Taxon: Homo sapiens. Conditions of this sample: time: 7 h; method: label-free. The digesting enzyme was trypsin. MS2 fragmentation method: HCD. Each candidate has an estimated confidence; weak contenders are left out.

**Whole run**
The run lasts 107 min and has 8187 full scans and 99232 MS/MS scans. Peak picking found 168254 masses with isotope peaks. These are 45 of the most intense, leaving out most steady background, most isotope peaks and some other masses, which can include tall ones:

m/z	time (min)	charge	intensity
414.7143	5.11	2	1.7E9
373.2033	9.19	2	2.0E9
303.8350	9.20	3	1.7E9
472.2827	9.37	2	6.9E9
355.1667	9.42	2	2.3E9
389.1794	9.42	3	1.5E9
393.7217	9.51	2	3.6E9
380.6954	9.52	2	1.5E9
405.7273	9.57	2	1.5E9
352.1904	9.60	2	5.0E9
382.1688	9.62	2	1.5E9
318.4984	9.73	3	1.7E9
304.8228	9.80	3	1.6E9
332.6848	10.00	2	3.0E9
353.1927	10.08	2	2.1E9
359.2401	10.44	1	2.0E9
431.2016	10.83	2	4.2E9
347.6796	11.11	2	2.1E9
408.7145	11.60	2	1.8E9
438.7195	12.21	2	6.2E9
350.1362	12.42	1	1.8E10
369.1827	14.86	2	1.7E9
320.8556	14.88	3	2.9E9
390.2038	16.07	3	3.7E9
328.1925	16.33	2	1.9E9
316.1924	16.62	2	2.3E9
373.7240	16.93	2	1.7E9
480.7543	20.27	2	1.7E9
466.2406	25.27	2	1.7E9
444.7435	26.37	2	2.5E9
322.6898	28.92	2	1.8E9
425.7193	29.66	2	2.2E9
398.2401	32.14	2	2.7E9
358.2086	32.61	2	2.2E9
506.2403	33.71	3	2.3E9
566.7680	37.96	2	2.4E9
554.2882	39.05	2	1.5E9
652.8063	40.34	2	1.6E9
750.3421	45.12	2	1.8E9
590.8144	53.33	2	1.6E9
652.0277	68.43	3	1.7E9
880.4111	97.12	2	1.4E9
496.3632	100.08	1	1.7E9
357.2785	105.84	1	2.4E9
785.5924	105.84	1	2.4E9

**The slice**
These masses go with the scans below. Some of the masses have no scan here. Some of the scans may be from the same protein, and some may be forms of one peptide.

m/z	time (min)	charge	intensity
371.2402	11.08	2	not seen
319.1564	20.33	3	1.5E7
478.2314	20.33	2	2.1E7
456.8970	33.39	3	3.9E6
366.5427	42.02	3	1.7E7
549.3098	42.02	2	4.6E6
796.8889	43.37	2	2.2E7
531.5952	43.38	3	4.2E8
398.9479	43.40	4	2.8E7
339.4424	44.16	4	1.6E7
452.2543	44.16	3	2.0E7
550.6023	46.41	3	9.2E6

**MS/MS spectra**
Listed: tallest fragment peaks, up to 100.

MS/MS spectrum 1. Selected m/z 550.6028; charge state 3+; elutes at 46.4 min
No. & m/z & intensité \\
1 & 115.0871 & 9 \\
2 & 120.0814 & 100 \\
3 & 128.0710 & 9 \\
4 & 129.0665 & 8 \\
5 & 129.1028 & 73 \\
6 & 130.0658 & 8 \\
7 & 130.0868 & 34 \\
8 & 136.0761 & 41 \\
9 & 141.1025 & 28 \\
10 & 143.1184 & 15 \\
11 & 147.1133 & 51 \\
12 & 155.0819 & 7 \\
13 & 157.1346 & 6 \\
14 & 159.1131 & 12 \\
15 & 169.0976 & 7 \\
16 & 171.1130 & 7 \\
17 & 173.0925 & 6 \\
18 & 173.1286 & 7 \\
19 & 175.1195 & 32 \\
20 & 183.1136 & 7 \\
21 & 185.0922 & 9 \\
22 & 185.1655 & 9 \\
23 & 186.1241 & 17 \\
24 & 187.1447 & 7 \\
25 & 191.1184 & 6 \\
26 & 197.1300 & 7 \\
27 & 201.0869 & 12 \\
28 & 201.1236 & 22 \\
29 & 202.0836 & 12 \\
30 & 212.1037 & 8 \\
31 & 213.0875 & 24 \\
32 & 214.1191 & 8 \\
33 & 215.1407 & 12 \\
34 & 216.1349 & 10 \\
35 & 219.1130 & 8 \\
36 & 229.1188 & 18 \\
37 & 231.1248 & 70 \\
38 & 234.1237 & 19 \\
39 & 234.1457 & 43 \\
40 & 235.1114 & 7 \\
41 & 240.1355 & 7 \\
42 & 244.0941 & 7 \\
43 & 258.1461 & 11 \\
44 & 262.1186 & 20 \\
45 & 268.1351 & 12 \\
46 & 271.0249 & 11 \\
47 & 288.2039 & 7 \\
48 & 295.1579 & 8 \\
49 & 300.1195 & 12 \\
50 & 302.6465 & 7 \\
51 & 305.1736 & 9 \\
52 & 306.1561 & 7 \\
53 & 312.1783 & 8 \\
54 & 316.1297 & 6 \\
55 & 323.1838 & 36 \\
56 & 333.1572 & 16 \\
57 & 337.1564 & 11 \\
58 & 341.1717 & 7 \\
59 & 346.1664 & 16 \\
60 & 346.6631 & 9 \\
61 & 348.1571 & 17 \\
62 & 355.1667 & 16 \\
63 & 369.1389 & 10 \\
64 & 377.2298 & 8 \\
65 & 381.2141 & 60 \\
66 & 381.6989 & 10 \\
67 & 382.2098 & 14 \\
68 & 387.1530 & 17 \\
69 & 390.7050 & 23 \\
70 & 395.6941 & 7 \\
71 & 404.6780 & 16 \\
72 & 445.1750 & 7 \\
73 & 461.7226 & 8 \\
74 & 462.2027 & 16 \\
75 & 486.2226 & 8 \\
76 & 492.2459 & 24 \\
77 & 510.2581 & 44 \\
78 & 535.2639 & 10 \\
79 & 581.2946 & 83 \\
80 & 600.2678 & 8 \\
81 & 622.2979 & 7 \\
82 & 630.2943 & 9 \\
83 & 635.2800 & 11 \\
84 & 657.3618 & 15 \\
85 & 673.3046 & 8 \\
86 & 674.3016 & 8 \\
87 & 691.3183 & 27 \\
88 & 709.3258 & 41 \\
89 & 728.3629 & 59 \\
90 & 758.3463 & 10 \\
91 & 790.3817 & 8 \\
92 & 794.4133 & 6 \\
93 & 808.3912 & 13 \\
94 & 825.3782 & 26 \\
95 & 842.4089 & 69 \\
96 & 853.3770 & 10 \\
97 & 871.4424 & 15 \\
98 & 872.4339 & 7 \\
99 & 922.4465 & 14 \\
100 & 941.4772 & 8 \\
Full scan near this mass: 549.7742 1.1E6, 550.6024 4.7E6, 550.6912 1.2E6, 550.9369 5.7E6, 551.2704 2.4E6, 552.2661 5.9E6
Fragment assignments:
147.1133  y1
234.1457  y2
381.2141  y3
510.2581  y4
581.2946  y5
728.3629  y6
842.4089  y7
941.4772  y8
186.1241  b1
323.1838  b2
535.2639  b4
268.1351  b4++
622.2979  b5
709.3258  b6
355.1667  b6++
808.3912  b7
922.4465  b8
461.7226  b8++
129.1028  y1-H2O
130.0868  y1-NH3
216.1349  y2-H2O
492.2459  y4-H2O
825.3782  y7-NH3
305.1736  b2-H2O
306.1561  b2-NH3
302.6465  b5-H2O++
691.3183  b6-H2O
346.1664  b6-H2O++
790.3817  b7-H2O
395.6941  b7-H2O++
173.0925  internal AE-CO
185.0922  internal PD-CO
191.1184  internal FA-CO
201.0869  internal AE
213.0875  internal PD
214.1191  internal VN
219.1130  internal FA
234.1237  internal NF-CO
262.1186  internal NF
300.1195  internal PDS
333.1572  internal NFA
348.1571  internal FAE
387.1530  internal PDSS
462.2027  internal NFAE
486.2226  internal PDSSV
600.2678  internal PDSSVN
120.0814  imm(F)
Candidates:
#1 [Carbamidomethyl]-KHPDSSVNFAEFSK (90%)

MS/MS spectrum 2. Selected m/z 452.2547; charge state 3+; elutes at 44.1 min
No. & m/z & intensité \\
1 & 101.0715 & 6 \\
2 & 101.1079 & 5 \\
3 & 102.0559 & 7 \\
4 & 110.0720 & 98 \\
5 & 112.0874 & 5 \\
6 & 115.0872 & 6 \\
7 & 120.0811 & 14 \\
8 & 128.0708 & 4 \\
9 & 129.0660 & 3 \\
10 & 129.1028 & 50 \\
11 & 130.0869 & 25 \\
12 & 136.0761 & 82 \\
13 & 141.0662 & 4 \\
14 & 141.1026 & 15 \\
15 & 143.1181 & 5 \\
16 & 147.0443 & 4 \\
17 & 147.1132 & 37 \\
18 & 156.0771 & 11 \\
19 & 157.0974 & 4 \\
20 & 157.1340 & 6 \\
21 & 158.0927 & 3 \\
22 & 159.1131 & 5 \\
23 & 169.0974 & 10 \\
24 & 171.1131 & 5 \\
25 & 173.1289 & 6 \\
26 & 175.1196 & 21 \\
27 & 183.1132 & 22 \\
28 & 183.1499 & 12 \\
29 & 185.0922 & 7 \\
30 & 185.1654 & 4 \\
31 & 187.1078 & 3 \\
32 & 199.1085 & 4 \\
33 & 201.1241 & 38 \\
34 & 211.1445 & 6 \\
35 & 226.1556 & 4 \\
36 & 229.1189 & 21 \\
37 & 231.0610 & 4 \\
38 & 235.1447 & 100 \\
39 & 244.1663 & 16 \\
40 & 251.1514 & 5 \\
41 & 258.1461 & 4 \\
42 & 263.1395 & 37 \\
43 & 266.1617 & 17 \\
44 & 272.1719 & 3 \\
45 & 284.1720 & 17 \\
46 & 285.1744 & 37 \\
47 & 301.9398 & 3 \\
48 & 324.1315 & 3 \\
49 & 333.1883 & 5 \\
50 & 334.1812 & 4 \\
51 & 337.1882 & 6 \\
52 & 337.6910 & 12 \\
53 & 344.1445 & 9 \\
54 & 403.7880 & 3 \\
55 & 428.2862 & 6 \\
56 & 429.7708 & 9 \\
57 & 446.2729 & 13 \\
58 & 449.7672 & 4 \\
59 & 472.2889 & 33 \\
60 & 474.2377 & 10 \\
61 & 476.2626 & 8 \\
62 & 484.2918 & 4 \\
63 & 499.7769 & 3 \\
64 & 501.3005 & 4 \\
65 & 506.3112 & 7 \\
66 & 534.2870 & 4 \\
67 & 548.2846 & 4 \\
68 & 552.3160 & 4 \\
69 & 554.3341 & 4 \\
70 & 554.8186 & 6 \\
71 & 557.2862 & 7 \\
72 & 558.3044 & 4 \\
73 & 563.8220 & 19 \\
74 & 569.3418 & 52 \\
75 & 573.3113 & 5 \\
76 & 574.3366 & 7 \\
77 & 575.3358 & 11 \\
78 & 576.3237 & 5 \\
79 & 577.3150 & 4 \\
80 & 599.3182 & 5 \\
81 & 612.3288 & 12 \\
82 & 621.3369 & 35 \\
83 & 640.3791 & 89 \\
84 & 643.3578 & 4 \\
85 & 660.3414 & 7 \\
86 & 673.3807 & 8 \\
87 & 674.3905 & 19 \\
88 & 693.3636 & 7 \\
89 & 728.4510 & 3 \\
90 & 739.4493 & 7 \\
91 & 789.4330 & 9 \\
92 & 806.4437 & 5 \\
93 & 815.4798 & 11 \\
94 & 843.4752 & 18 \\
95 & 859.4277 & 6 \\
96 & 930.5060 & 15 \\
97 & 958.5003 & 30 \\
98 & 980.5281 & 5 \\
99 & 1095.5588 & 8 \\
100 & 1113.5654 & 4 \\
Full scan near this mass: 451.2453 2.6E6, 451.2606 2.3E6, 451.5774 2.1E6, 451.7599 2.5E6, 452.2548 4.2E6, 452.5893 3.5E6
Fragment assignments:
147.1132  y1
284.1720  y2
643.3578  y5
449.7672  y7++
506.3112  y8++
563.8220  y9++
621.3369  y10++
229.1189  b2
344.1445  b3
129.1028  y1-H2O
130.0869  y1-NH3
266.1617  y2-H2O
554.8186  y9-H2O++
612.3288  y10-H2O++
201.1241  a2
484.2918  internal DLVR
101.1079  imm(K)
110.0720  imm(H)
112.0874  imm(R-NH3)
136.0761  imm(Y)
Candidates:
#1 LDDLVRPYVHK (99%)

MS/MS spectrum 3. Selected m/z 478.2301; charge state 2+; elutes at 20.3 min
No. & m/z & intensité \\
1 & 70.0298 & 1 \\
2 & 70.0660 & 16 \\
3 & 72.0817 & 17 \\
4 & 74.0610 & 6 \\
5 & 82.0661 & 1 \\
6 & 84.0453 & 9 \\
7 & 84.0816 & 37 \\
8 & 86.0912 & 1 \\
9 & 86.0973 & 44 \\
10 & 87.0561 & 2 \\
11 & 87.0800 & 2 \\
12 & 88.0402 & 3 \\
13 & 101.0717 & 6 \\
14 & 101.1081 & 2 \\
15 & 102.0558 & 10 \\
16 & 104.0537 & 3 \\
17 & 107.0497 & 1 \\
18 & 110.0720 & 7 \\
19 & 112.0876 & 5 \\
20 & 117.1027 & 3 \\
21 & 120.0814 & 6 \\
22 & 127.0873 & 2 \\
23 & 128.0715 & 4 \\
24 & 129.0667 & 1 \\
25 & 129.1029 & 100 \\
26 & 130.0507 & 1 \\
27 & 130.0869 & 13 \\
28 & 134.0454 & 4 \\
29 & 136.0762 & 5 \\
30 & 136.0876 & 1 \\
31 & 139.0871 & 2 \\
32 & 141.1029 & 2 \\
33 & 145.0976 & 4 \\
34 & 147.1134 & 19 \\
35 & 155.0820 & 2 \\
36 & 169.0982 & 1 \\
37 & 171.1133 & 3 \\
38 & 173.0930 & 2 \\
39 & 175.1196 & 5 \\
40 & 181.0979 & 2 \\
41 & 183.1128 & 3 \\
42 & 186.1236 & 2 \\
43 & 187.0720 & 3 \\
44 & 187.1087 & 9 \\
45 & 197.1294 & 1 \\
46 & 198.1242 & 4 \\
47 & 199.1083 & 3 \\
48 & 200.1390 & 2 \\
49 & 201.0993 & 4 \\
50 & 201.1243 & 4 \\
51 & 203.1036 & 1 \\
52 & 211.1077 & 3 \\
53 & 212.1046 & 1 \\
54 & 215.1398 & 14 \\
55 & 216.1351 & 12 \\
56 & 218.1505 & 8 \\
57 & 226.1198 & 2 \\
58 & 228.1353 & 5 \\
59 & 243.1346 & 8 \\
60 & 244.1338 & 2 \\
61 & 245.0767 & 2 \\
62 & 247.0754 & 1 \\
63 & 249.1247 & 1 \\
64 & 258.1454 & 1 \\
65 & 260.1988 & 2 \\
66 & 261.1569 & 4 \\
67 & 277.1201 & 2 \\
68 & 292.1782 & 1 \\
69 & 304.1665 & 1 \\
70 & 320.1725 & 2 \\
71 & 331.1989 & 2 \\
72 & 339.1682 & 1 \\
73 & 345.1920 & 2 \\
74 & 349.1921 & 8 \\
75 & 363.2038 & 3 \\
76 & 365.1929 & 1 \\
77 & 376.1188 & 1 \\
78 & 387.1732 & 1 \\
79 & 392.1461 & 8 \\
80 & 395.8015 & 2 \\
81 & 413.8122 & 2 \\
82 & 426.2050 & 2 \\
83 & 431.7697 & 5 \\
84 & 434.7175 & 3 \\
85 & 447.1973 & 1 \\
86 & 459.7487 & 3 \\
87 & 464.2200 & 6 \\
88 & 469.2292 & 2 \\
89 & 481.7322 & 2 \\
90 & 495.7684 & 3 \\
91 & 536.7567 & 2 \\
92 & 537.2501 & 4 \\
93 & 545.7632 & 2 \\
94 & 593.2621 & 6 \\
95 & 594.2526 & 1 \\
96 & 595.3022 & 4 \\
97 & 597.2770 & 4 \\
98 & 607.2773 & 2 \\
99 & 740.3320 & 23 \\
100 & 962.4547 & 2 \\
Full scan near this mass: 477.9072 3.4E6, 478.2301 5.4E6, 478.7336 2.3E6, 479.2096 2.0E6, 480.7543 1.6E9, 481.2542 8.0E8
Fragment assignments:
147.1134  y1
218.1505  y2
349.1921  y3
464.2200  y4
593.2621  y5
740.3320  y6
434.7175  y7++
216.1351  b2
363.2038  b3
607.2773  b5
129.1029  y1-H2O
130.0869  y1-NH3
200.1390  y2-H2O
201.1243  y2-NH3
447.1973  y4-NH3
426.2050  y7-NH3++
198.1242  b2-H2O
199.1083  b2-NH3
345.1920  b3-H2O
469.2292  prec-H2O++
376.1188  internal EDM
392.1461  internal FED
84.0453  imm(E-H2O)
84.0816  imm(K-NH3)
88.0402  imm(D)
101.1081  imm(K)
102.0558  imm(E)
104.0537  imm(M)
120.0814  imm(F)
Candidates:
#1 SKFEDMAK (98%)

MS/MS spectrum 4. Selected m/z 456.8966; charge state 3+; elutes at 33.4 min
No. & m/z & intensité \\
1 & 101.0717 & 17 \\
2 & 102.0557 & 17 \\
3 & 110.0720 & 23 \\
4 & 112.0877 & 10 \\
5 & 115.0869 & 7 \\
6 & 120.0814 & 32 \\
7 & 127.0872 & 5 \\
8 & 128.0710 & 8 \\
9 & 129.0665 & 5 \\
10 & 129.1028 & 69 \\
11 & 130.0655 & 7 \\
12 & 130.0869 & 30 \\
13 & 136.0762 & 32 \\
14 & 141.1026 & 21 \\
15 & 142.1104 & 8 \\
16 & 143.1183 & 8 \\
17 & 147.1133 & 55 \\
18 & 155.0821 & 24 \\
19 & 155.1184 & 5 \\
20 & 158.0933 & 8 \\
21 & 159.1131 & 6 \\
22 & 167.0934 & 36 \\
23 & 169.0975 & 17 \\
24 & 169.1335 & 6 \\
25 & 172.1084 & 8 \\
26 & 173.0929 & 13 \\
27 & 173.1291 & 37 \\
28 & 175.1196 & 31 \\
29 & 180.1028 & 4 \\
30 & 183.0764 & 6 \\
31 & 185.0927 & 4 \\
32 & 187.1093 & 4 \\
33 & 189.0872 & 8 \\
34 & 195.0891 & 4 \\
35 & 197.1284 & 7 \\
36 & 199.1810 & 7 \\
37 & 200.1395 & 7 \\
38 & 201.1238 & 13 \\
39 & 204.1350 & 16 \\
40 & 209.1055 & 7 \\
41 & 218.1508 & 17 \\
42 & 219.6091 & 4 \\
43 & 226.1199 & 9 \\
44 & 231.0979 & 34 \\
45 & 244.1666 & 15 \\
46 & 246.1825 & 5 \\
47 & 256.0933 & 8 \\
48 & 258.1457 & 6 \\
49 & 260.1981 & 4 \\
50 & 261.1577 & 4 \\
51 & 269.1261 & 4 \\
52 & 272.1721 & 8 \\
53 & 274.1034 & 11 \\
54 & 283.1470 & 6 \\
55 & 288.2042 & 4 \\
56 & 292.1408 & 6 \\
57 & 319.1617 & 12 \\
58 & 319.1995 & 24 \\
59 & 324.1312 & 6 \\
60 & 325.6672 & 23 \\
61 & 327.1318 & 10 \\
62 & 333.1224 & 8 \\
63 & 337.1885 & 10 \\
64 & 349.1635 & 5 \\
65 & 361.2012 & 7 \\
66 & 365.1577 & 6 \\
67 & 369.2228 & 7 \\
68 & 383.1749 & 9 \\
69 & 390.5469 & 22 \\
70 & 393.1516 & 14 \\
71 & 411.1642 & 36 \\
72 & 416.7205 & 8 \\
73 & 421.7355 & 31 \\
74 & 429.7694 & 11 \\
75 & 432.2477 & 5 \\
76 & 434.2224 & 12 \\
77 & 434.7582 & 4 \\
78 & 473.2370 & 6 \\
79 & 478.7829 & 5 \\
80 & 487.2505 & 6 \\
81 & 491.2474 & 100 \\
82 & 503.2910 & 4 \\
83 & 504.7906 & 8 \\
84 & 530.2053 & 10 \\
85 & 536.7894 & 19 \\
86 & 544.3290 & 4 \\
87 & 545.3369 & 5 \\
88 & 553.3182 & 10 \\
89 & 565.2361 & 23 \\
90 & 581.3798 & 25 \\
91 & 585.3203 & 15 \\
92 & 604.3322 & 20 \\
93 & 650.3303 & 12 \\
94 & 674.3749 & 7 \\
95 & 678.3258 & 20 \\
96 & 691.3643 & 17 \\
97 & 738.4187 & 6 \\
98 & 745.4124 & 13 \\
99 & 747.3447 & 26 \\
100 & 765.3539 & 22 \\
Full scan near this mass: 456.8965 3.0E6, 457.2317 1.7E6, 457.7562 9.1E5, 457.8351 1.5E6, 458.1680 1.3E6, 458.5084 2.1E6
Fragment assignments:
147.1133  y1
218.1508  y2
319.1995  y3
434.2224  y4
491.2474  y5
604.3322  y6
691.3643  y7
274.1034  b2
411.1642  b3
565.2361  b5
678.3258  b6
765.3539  b7
129.1028  y1-H2O
130.0869  y1-NH3
200.1395  y2-H2O
201.1238  y2-NH3
209.1055  y4-NH3++
473.2370  y5-H2O
256.0933  b2-H2O
393.1516  b3-H2O
747.3447  b7-H2O
650.3303  a6
258.1457  internal GLS
292.1408  internal HPG
102.0557  imm(E)
110.0720  imm(H)
Candidates:
#1 [Carbamidomethyl]-SEHPGLSIGDTAK (65%)

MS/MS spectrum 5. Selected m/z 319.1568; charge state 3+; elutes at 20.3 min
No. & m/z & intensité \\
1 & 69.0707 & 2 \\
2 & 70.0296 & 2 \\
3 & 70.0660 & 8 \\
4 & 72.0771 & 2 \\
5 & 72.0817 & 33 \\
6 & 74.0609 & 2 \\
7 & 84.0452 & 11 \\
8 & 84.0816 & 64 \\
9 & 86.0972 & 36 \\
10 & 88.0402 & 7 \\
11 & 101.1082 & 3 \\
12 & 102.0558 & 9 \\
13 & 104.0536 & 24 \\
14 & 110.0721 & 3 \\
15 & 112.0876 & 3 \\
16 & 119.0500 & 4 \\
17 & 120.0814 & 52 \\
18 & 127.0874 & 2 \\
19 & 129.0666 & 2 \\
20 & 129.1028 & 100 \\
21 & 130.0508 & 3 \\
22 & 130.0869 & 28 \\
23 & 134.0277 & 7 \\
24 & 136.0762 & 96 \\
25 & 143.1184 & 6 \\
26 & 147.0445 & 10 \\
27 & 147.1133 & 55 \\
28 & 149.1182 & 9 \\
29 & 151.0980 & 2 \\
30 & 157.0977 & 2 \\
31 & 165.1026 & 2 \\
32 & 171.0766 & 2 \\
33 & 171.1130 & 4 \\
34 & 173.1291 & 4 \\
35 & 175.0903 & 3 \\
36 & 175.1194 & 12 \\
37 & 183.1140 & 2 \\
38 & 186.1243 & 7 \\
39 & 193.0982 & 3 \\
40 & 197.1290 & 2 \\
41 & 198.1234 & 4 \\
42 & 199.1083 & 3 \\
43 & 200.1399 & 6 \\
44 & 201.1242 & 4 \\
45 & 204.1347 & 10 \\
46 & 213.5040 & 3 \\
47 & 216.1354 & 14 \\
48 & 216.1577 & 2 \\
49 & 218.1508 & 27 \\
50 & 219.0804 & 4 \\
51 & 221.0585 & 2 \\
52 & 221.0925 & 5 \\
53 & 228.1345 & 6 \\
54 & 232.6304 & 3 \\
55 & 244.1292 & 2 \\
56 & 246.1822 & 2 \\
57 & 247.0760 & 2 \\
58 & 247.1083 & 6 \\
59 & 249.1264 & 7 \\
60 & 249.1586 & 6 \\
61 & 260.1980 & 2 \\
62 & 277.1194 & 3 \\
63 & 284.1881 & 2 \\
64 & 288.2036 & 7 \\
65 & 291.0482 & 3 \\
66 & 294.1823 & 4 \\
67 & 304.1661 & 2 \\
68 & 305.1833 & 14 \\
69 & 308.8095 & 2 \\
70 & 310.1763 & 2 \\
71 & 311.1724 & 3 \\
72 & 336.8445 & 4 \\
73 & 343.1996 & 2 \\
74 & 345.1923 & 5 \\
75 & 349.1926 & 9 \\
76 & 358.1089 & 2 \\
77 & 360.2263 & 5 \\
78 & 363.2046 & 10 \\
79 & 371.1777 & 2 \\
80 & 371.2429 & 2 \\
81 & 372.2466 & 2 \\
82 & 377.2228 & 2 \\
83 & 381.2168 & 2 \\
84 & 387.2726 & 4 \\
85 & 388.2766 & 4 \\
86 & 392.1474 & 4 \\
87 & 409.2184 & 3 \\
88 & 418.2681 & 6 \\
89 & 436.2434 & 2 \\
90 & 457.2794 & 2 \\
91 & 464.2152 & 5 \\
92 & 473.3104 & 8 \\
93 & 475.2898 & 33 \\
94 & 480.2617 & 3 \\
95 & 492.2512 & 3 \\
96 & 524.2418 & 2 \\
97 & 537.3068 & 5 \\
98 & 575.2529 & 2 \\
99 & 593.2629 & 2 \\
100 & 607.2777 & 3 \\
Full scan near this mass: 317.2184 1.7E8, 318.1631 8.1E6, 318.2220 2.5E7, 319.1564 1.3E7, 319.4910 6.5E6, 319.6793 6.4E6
Same neutral mass as scan 3, at another charge and at about the same time. The peaks in common include that scan's b2, b3, b5, y1, y2, y3, y4 and y5.
Fragment assignments:
147.1133  y1
74.0609  y1++
218.1508  y2
349.1926  y3
464.2152  y4
593.2629  y5
216.1354  b2
363.2046  b3
492.2512  b4
607.2777  b5
129.1028  y1-H2O
130.0869  y1-NH3
200.1399  y2-H2O
201.1242  y2-NH3
575.2529  y5-H2O
198.1234  b2-H2O
199.1083  b2-NH3
345.1923  b3-H2O
392.1474  internal FED
84.0452  imm(E-H2O)
84.0816  imm(K-NH3)
88.0402  imm(D)
101.1082  imm(K)
102.0558  imm(E)
104.0536  imm(M)
120.0814  imm(F)
Candidates:
#1 SKFEDMAK (98%)

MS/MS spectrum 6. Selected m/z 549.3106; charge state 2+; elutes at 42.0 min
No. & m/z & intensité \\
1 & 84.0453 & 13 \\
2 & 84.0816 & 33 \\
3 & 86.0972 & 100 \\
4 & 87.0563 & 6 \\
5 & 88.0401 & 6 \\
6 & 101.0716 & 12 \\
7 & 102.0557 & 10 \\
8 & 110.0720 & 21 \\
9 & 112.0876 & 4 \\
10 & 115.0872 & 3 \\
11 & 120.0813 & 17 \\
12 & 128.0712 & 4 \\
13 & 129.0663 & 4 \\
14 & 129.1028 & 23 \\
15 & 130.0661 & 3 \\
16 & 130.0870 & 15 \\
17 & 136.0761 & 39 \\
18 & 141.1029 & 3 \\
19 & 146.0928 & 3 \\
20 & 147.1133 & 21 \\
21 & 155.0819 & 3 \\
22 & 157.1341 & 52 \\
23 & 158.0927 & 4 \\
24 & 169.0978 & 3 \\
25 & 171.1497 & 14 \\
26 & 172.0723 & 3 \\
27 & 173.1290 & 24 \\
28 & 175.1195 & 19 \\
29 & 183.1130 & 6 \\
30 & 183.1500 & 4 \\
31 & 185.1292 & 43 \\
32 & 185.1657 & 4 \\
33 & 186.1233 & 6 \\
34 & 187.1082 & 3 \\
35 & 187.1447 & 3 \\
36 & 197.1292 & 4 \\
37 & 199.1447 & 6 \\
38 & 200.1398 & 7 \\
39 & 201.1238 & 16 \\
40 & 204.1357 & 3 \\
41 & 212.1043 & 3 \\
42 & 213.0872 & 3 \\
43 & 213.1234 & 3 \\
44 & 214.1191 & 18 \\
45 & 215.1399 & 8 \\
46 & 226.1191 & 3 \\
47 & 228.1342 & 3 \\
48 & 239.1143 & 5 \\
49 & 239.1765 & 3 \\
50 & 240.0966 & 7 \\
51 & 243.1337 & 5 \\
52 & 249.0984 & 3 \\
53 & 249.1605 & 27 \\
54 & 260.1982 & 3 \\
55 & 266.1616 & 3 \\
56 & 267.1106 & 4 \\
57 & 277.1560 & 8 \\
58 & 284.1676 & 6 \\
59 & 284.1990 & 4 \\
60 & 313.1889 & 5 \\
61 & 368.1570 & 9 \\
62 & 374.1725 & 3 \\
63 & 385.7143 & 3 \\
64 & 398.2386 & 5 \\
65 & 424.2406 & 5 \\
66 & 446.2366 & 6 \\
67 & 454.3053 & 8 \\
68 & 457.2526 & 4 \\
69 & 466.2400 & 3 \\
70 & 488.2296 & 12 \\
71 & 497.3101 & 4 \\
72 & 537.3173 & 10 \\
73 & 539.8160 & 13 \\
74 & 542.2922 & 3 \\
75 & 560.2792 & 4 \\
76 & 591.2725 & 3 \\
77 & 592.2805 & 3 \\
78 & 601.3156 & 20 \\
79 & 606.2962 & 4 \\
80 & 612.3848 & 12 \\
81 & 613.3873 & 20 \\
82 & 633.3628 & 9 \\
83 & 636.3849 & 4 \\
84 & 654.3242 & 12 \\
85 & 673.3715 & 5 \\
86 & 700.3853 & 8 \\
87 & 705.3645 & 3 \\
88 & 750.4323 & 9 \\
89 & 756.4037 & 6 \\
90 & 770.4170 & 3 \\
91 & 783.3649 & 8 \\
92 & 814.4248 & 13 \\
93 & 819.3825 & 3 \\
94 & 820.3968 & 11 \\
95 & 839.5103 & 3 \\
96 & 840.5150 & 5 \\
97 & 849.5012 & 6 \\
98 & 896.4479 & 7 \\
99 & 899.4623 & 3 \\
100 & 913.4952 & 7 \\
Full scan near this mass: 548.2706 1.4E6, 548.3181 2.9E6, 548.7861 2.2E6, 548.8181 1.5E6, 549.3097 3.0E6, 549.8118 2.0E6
Fragment assignments:
147.1133  y1
488.2296  y4
601.3156  y5
700.3853  y6
814.4248  y7
913.4952  y8
457.2526  y8++
185.1292  b2
284.1990  b3
398.2386  b4
497.3101  b5
129.1028  y1-H2O
130.0870  y1-NH3
266.1616  y2-H2O
537.3173  y5-CH4SO
636.3849  y6-CH4SO
750.4323  y7-CH4SO
849.5012  y8-CH4SO
157.1341  a2
313.1889  internal VNV
84.0816  imm(K-NH3)
86.0972  imm(L/I)
87.0563  imm(N)
110.0720  imm(H)
Candidates:
#1 AIVNVIGM[Oxidation]HK (99%)

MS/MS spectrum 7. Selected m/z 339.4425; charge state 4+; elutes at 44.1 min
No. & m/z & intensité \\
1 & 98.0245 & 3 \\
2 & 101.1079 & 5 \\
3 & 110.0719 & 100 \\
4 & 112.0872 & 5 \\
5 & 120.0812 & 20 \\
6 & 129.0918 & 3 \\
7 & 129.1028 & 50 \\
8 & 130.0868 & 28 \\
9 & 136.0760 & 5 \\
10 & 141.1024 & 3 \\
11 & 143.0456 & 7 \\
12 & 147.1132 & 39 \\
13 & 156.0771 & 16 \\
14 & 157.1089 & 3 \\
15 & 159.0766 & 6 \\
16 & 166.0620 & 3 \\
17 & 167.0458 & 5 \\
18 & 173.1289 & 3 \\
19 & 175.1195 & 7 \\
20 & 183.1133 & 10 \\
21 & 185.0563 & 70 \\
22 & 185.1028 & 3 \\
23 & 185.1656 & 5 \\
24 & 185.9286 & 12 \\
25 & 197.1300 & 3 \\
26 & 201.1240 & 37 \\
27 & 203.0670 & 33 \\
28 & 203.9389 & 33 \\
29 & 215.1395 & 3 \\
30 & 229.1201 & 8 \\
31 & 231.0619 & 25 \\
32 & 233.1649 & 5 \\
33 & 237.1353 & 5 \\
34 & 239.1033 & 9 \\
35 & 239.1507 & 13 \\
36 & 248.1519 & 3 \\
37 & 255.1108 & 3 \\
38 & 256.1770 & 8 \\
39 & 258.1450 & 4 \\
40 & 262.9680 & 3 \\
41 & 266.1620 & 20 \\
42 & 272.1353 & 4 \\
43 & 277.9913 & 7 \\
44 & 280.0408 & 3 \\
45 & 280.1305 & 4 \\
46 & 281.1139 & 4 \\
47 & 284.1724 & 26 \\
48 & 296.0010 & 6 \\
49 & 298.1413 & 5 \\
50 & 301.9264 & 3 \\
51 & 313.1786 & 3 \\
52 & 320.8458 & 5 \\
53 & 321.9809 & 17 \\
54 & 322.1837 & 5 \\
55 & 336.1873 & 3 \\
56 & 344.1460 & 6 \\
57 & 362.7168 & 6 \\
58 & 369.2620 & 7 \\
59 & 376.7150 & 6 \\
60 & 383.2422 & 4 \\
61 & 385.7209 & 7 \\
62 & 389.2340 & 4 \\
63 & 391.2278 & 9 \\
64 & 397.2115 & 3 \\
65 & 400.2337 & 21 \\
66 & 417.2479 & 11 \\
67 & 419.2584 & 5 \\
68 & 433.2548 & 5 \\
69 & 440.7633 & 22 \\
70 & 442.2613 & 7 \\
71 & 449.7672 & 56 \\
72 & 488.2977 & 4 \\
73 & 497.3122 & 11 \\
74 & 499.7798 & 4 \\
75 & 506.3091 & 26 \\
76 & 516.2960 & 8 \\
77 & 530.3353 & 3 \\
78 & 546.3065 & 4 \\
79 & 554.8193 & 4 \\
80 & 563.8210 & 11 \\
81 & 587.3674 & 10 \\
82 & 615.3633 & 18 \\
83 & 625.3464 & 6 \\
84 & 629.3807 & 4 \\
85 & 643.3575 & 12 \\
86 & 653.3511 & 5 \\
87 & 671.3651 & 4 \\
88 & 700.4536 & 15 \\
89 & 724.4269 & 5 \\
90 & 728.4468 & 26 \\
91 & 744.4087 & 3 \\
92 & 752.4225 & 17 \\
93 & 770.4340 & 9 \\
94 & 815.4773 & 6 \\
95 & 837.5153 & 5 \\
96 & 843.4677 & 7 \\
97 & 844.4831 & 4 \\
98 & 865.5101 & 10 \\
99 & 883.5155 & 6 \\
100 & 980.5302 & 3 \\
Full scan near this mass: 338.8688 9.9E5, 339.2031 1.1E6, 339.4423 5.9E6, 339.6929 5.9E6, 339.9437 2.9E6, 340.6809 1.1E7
The same neutral mass as scan 2, at another charge and at about the same time. The peaks in common include that scan's b2, b3, y1, y2, y5, y7++, y8++ and y9++.
Fragment assignments:
147.1132  y1
284.1724  y2
383.2422  y3
546.3065  y4
643.3575  y5
322.1837  y5++
400.2337  y6++
449.7672  y7++
506.3091  y8++
563.8210  y9++
229.1201  b2
344.1460  b3
129.1028  y1-H2O
130.0868  y1-NH3
266.1620  y2-H2O
554.8193  y9-H2O++
201.1240  a2
369.2620  internal LVR
516.2960  internal VRPY
101.1079  imm(K)
110.0719  imm(H)
112.0872  imm(R-NH3)
136.0760  imm(Y)
Candidates:
#1 LDDLVRPYVHK (99%)

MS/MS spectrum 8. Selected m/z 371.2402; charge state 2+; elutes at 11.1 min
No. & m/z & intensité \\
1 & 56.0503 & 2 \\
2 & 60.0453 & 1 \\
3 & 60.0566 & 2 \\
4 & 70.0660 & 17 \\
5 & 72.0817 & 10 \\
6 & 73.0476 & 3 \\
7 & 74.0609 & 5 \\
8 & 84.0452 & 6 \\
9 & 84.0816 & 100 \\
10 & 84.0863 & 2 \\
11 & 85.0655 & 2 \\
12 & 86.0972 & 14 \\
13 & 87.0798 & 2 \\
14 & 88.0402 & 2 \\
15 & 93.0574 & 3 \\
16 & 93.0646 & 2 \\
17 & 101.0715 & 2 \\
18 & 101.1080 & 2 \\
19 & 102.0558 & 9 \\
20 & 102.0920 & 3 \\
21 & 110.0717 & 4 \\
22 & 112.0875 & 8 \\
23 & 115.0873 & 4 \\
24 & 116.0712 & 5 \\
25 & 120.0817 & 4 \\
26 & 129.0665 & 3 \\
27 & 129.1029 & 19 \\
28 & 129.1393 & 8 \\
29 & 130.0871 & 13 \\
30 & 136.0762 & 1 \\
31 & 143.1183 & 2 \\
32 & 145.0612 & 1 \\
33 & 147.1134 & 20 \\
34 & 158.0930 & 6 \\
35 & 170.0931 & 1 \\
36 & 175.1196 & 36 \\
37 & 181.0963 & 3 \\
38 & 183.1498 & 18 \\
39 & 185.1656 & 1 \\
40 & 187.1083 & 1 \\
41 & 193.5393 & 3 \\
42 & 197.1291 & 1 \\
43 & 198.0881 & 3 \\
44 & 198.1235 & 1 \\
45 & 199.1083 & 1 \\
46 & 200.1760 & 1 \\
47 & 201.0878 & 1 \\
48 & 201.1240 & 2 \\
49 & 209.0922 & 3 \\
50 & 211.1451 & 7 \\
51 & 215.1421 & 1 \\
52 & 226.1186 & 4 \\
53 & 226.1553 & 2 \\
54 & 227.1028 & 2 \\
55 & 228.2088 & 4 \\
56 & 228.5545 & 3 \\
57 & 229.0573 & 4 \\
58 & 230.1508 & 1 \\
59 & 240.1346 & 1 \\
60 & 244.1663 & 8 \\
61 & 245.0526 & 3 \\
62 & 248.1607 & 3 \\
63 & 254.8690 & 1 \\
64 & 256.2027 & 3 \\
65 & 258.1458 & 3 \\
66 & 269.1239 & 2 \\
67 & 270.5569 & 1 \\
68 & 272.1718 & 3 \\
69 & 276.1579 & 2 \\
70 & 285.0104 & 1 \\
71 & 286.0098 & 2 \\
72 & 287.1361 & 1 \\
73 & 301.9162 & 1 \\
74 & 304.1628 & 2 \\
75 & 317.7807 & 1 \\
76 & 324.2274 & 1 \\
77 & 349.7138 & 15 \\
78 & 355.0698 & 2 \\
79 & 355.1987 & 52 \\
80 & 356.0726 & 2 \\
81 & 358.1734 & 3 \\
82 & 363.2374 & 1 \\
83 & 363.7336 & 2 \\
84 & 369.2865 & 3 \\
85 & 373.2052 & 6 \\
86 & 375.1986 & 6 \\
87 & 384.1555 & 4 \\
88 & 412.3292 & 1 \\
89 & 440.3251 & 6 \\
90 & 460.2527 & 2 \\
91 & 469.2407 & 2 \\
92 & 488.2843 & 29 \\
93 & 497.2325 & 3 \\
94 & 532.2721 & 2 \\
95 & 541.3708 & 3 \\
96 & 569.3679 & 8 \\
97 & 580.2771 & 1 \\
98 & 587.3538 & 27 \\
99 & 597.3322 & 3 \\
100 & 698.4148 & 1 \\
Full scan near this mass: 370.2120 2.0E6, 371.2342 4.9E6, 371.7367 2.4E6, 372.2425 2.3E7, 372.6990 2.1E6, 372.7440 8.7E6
Fragment assignments: -
Candidates: unassigned

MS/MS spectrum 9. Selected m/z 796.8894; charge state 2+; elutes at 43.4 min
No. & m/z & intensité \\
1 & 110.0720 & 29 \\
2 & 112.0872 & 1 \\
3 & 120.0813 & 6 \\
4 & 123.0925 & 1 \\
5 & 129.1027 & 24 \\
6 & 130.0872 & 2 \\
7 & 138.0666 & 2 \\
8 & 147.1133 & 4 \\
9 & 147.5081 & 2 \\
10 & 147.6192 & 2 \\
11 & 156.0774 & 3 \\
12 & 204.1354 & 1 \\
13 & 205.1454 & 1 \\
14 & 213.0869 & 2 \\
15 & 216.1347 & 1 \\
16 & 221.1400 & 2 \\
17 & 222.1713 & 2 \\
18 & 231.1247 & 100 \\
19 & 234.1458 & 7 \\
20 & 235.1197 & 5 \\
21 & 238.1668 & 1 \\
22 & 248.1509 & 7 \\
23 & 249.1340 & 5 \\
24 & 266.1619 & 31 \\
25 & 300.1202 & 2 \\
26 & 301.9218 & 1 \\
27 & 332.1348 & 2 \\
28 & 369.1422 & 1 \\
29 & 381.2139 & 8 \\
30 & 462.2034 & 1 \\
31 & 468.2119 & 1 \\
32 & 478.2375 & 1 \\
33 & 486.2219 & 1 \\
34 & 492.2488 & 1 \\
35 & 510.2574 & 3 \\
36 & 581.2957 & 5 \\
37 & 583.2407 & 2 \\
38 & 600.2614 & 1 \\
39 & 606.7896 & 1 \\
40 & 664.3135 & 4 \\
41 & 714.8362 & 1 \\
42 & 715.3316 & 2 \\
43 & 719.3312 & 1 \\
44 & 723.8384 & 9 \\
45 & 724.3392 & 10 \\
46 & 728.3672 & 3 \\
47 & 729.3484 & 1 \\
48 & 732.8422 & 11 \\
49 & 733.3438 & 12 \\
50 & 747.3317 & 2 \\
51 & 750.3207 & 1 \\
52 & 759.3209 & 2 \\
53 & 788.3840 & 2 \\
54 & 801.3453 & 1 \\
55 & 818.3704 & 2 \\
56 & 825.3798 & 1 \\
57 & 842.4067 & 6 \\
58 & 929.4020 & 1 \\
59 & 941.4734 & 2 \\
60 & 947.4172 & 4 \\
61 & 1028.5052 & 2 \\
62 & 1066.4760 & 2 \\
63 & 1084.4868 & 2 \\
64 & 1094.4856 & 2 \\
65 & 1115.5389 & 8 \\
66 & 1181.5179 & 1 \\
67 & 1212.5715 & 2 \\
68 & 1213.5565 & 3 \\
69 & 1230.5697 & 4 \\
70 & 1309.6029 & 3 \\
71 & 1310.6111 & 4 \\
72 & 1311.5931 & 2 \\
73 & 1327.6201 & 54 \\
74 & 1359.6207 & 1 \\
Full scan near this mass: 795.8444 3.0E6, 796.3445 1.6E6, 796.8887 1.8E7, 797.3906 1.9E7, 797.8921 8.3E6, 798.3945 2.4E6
Against scan 1, the neutral mass is about 57.02 Da lighter. Recurring here: that scan's y1, y2, y3, y4, y5, y6, y7 and y8. Shifted by that mass: scan 1's b2 to 266.1619, b4 to 478.2375.
Fragment assignments:
147.1133  y1
234.1458  y2
381.2139  y3
510.2574  y4
581.2957  y5
728.3672  y6
842.4067  y7
941.4734  y8
1028.5052  y9
1115.5389  y10
1230.5697  y11
1327.6201  y12
664.3135  y12++
732.8422  y13++
266.1619  b2
478.2375  b4
1212.5715  b11
606.7896  b11++
723.8384  b13++
129.1027  y1-H2O
130.0872  y1-NH3
216.1347  y2-H2O
492.2488  y4-H2O
825.3798  y7-NH3
1309.6029  y12-H2O
248.1509  b2-H2O
249.1340  b2-NH3
714.8362  b13-H2O++
715.3316  b13-NH3++
238.1668  a2
788.3840  prec-NH3++
213.0869  internal PD
235.1197  internal HP
300.1202  internal PDS
486.2219  internal PDSSV
600.2614  internal PDSSVN
110.0720  imm(H)
120.0813  imm(F)
724.3392  b13++ 13C
733.3438  y13++ 13C
1310.6111  y12-H2O 13C
Candidates:
#1 KHPDSSVNFAEFSK (99%)

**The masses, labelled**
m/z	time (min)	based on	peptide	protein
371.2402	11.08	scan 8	unassigned	-
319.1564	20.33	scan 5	SKFEDMAK	HMGB2
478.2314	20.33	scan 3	SKFEDMAK	HMGB2
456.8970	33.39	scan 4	[Carbamidomethyl]-SEHPGLSIGDTAK (uncertain)	HMGB2, if the peptide is right
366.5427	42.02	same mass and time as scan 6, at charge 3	AIVNVIGM[Oxidation]HK	SF3B1
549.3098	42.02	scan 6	AIVNVIGM[Oxidation]HK	SF3B1
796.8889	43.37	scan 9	KHPDSSVNFAEFSK	HMGB2
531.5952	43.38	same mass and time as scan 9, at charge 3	KHPDSSVNFAEFSK	HMGB2
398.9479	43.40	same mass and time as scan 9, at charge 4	KHPDSSVNFAEFSK	HMGB2
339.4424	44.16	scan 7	LDDLVRPYVHK	SF3B1
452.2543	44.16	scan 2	LDDLVRPYVHK	SF3B1
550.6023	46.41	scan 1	[Carbamidomethyl]-KHPDSSVNFAEFSK	HMGB2

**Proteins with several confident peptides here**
- Scans 1, 3, 5 and 9: 2 peptides of High mobility group protein B2 (HMGB2, P26583). These scans cover residues 30-43 and 58-65 of its 209 residues. Scan 4 may belong here too.
- Scans 2, 6 and 7: 2 peptides of Splicing factor 3B subunit 1 (SF3B1, O75533). These scans cover residues 563-573 and 999-1008 of its 1304 residues.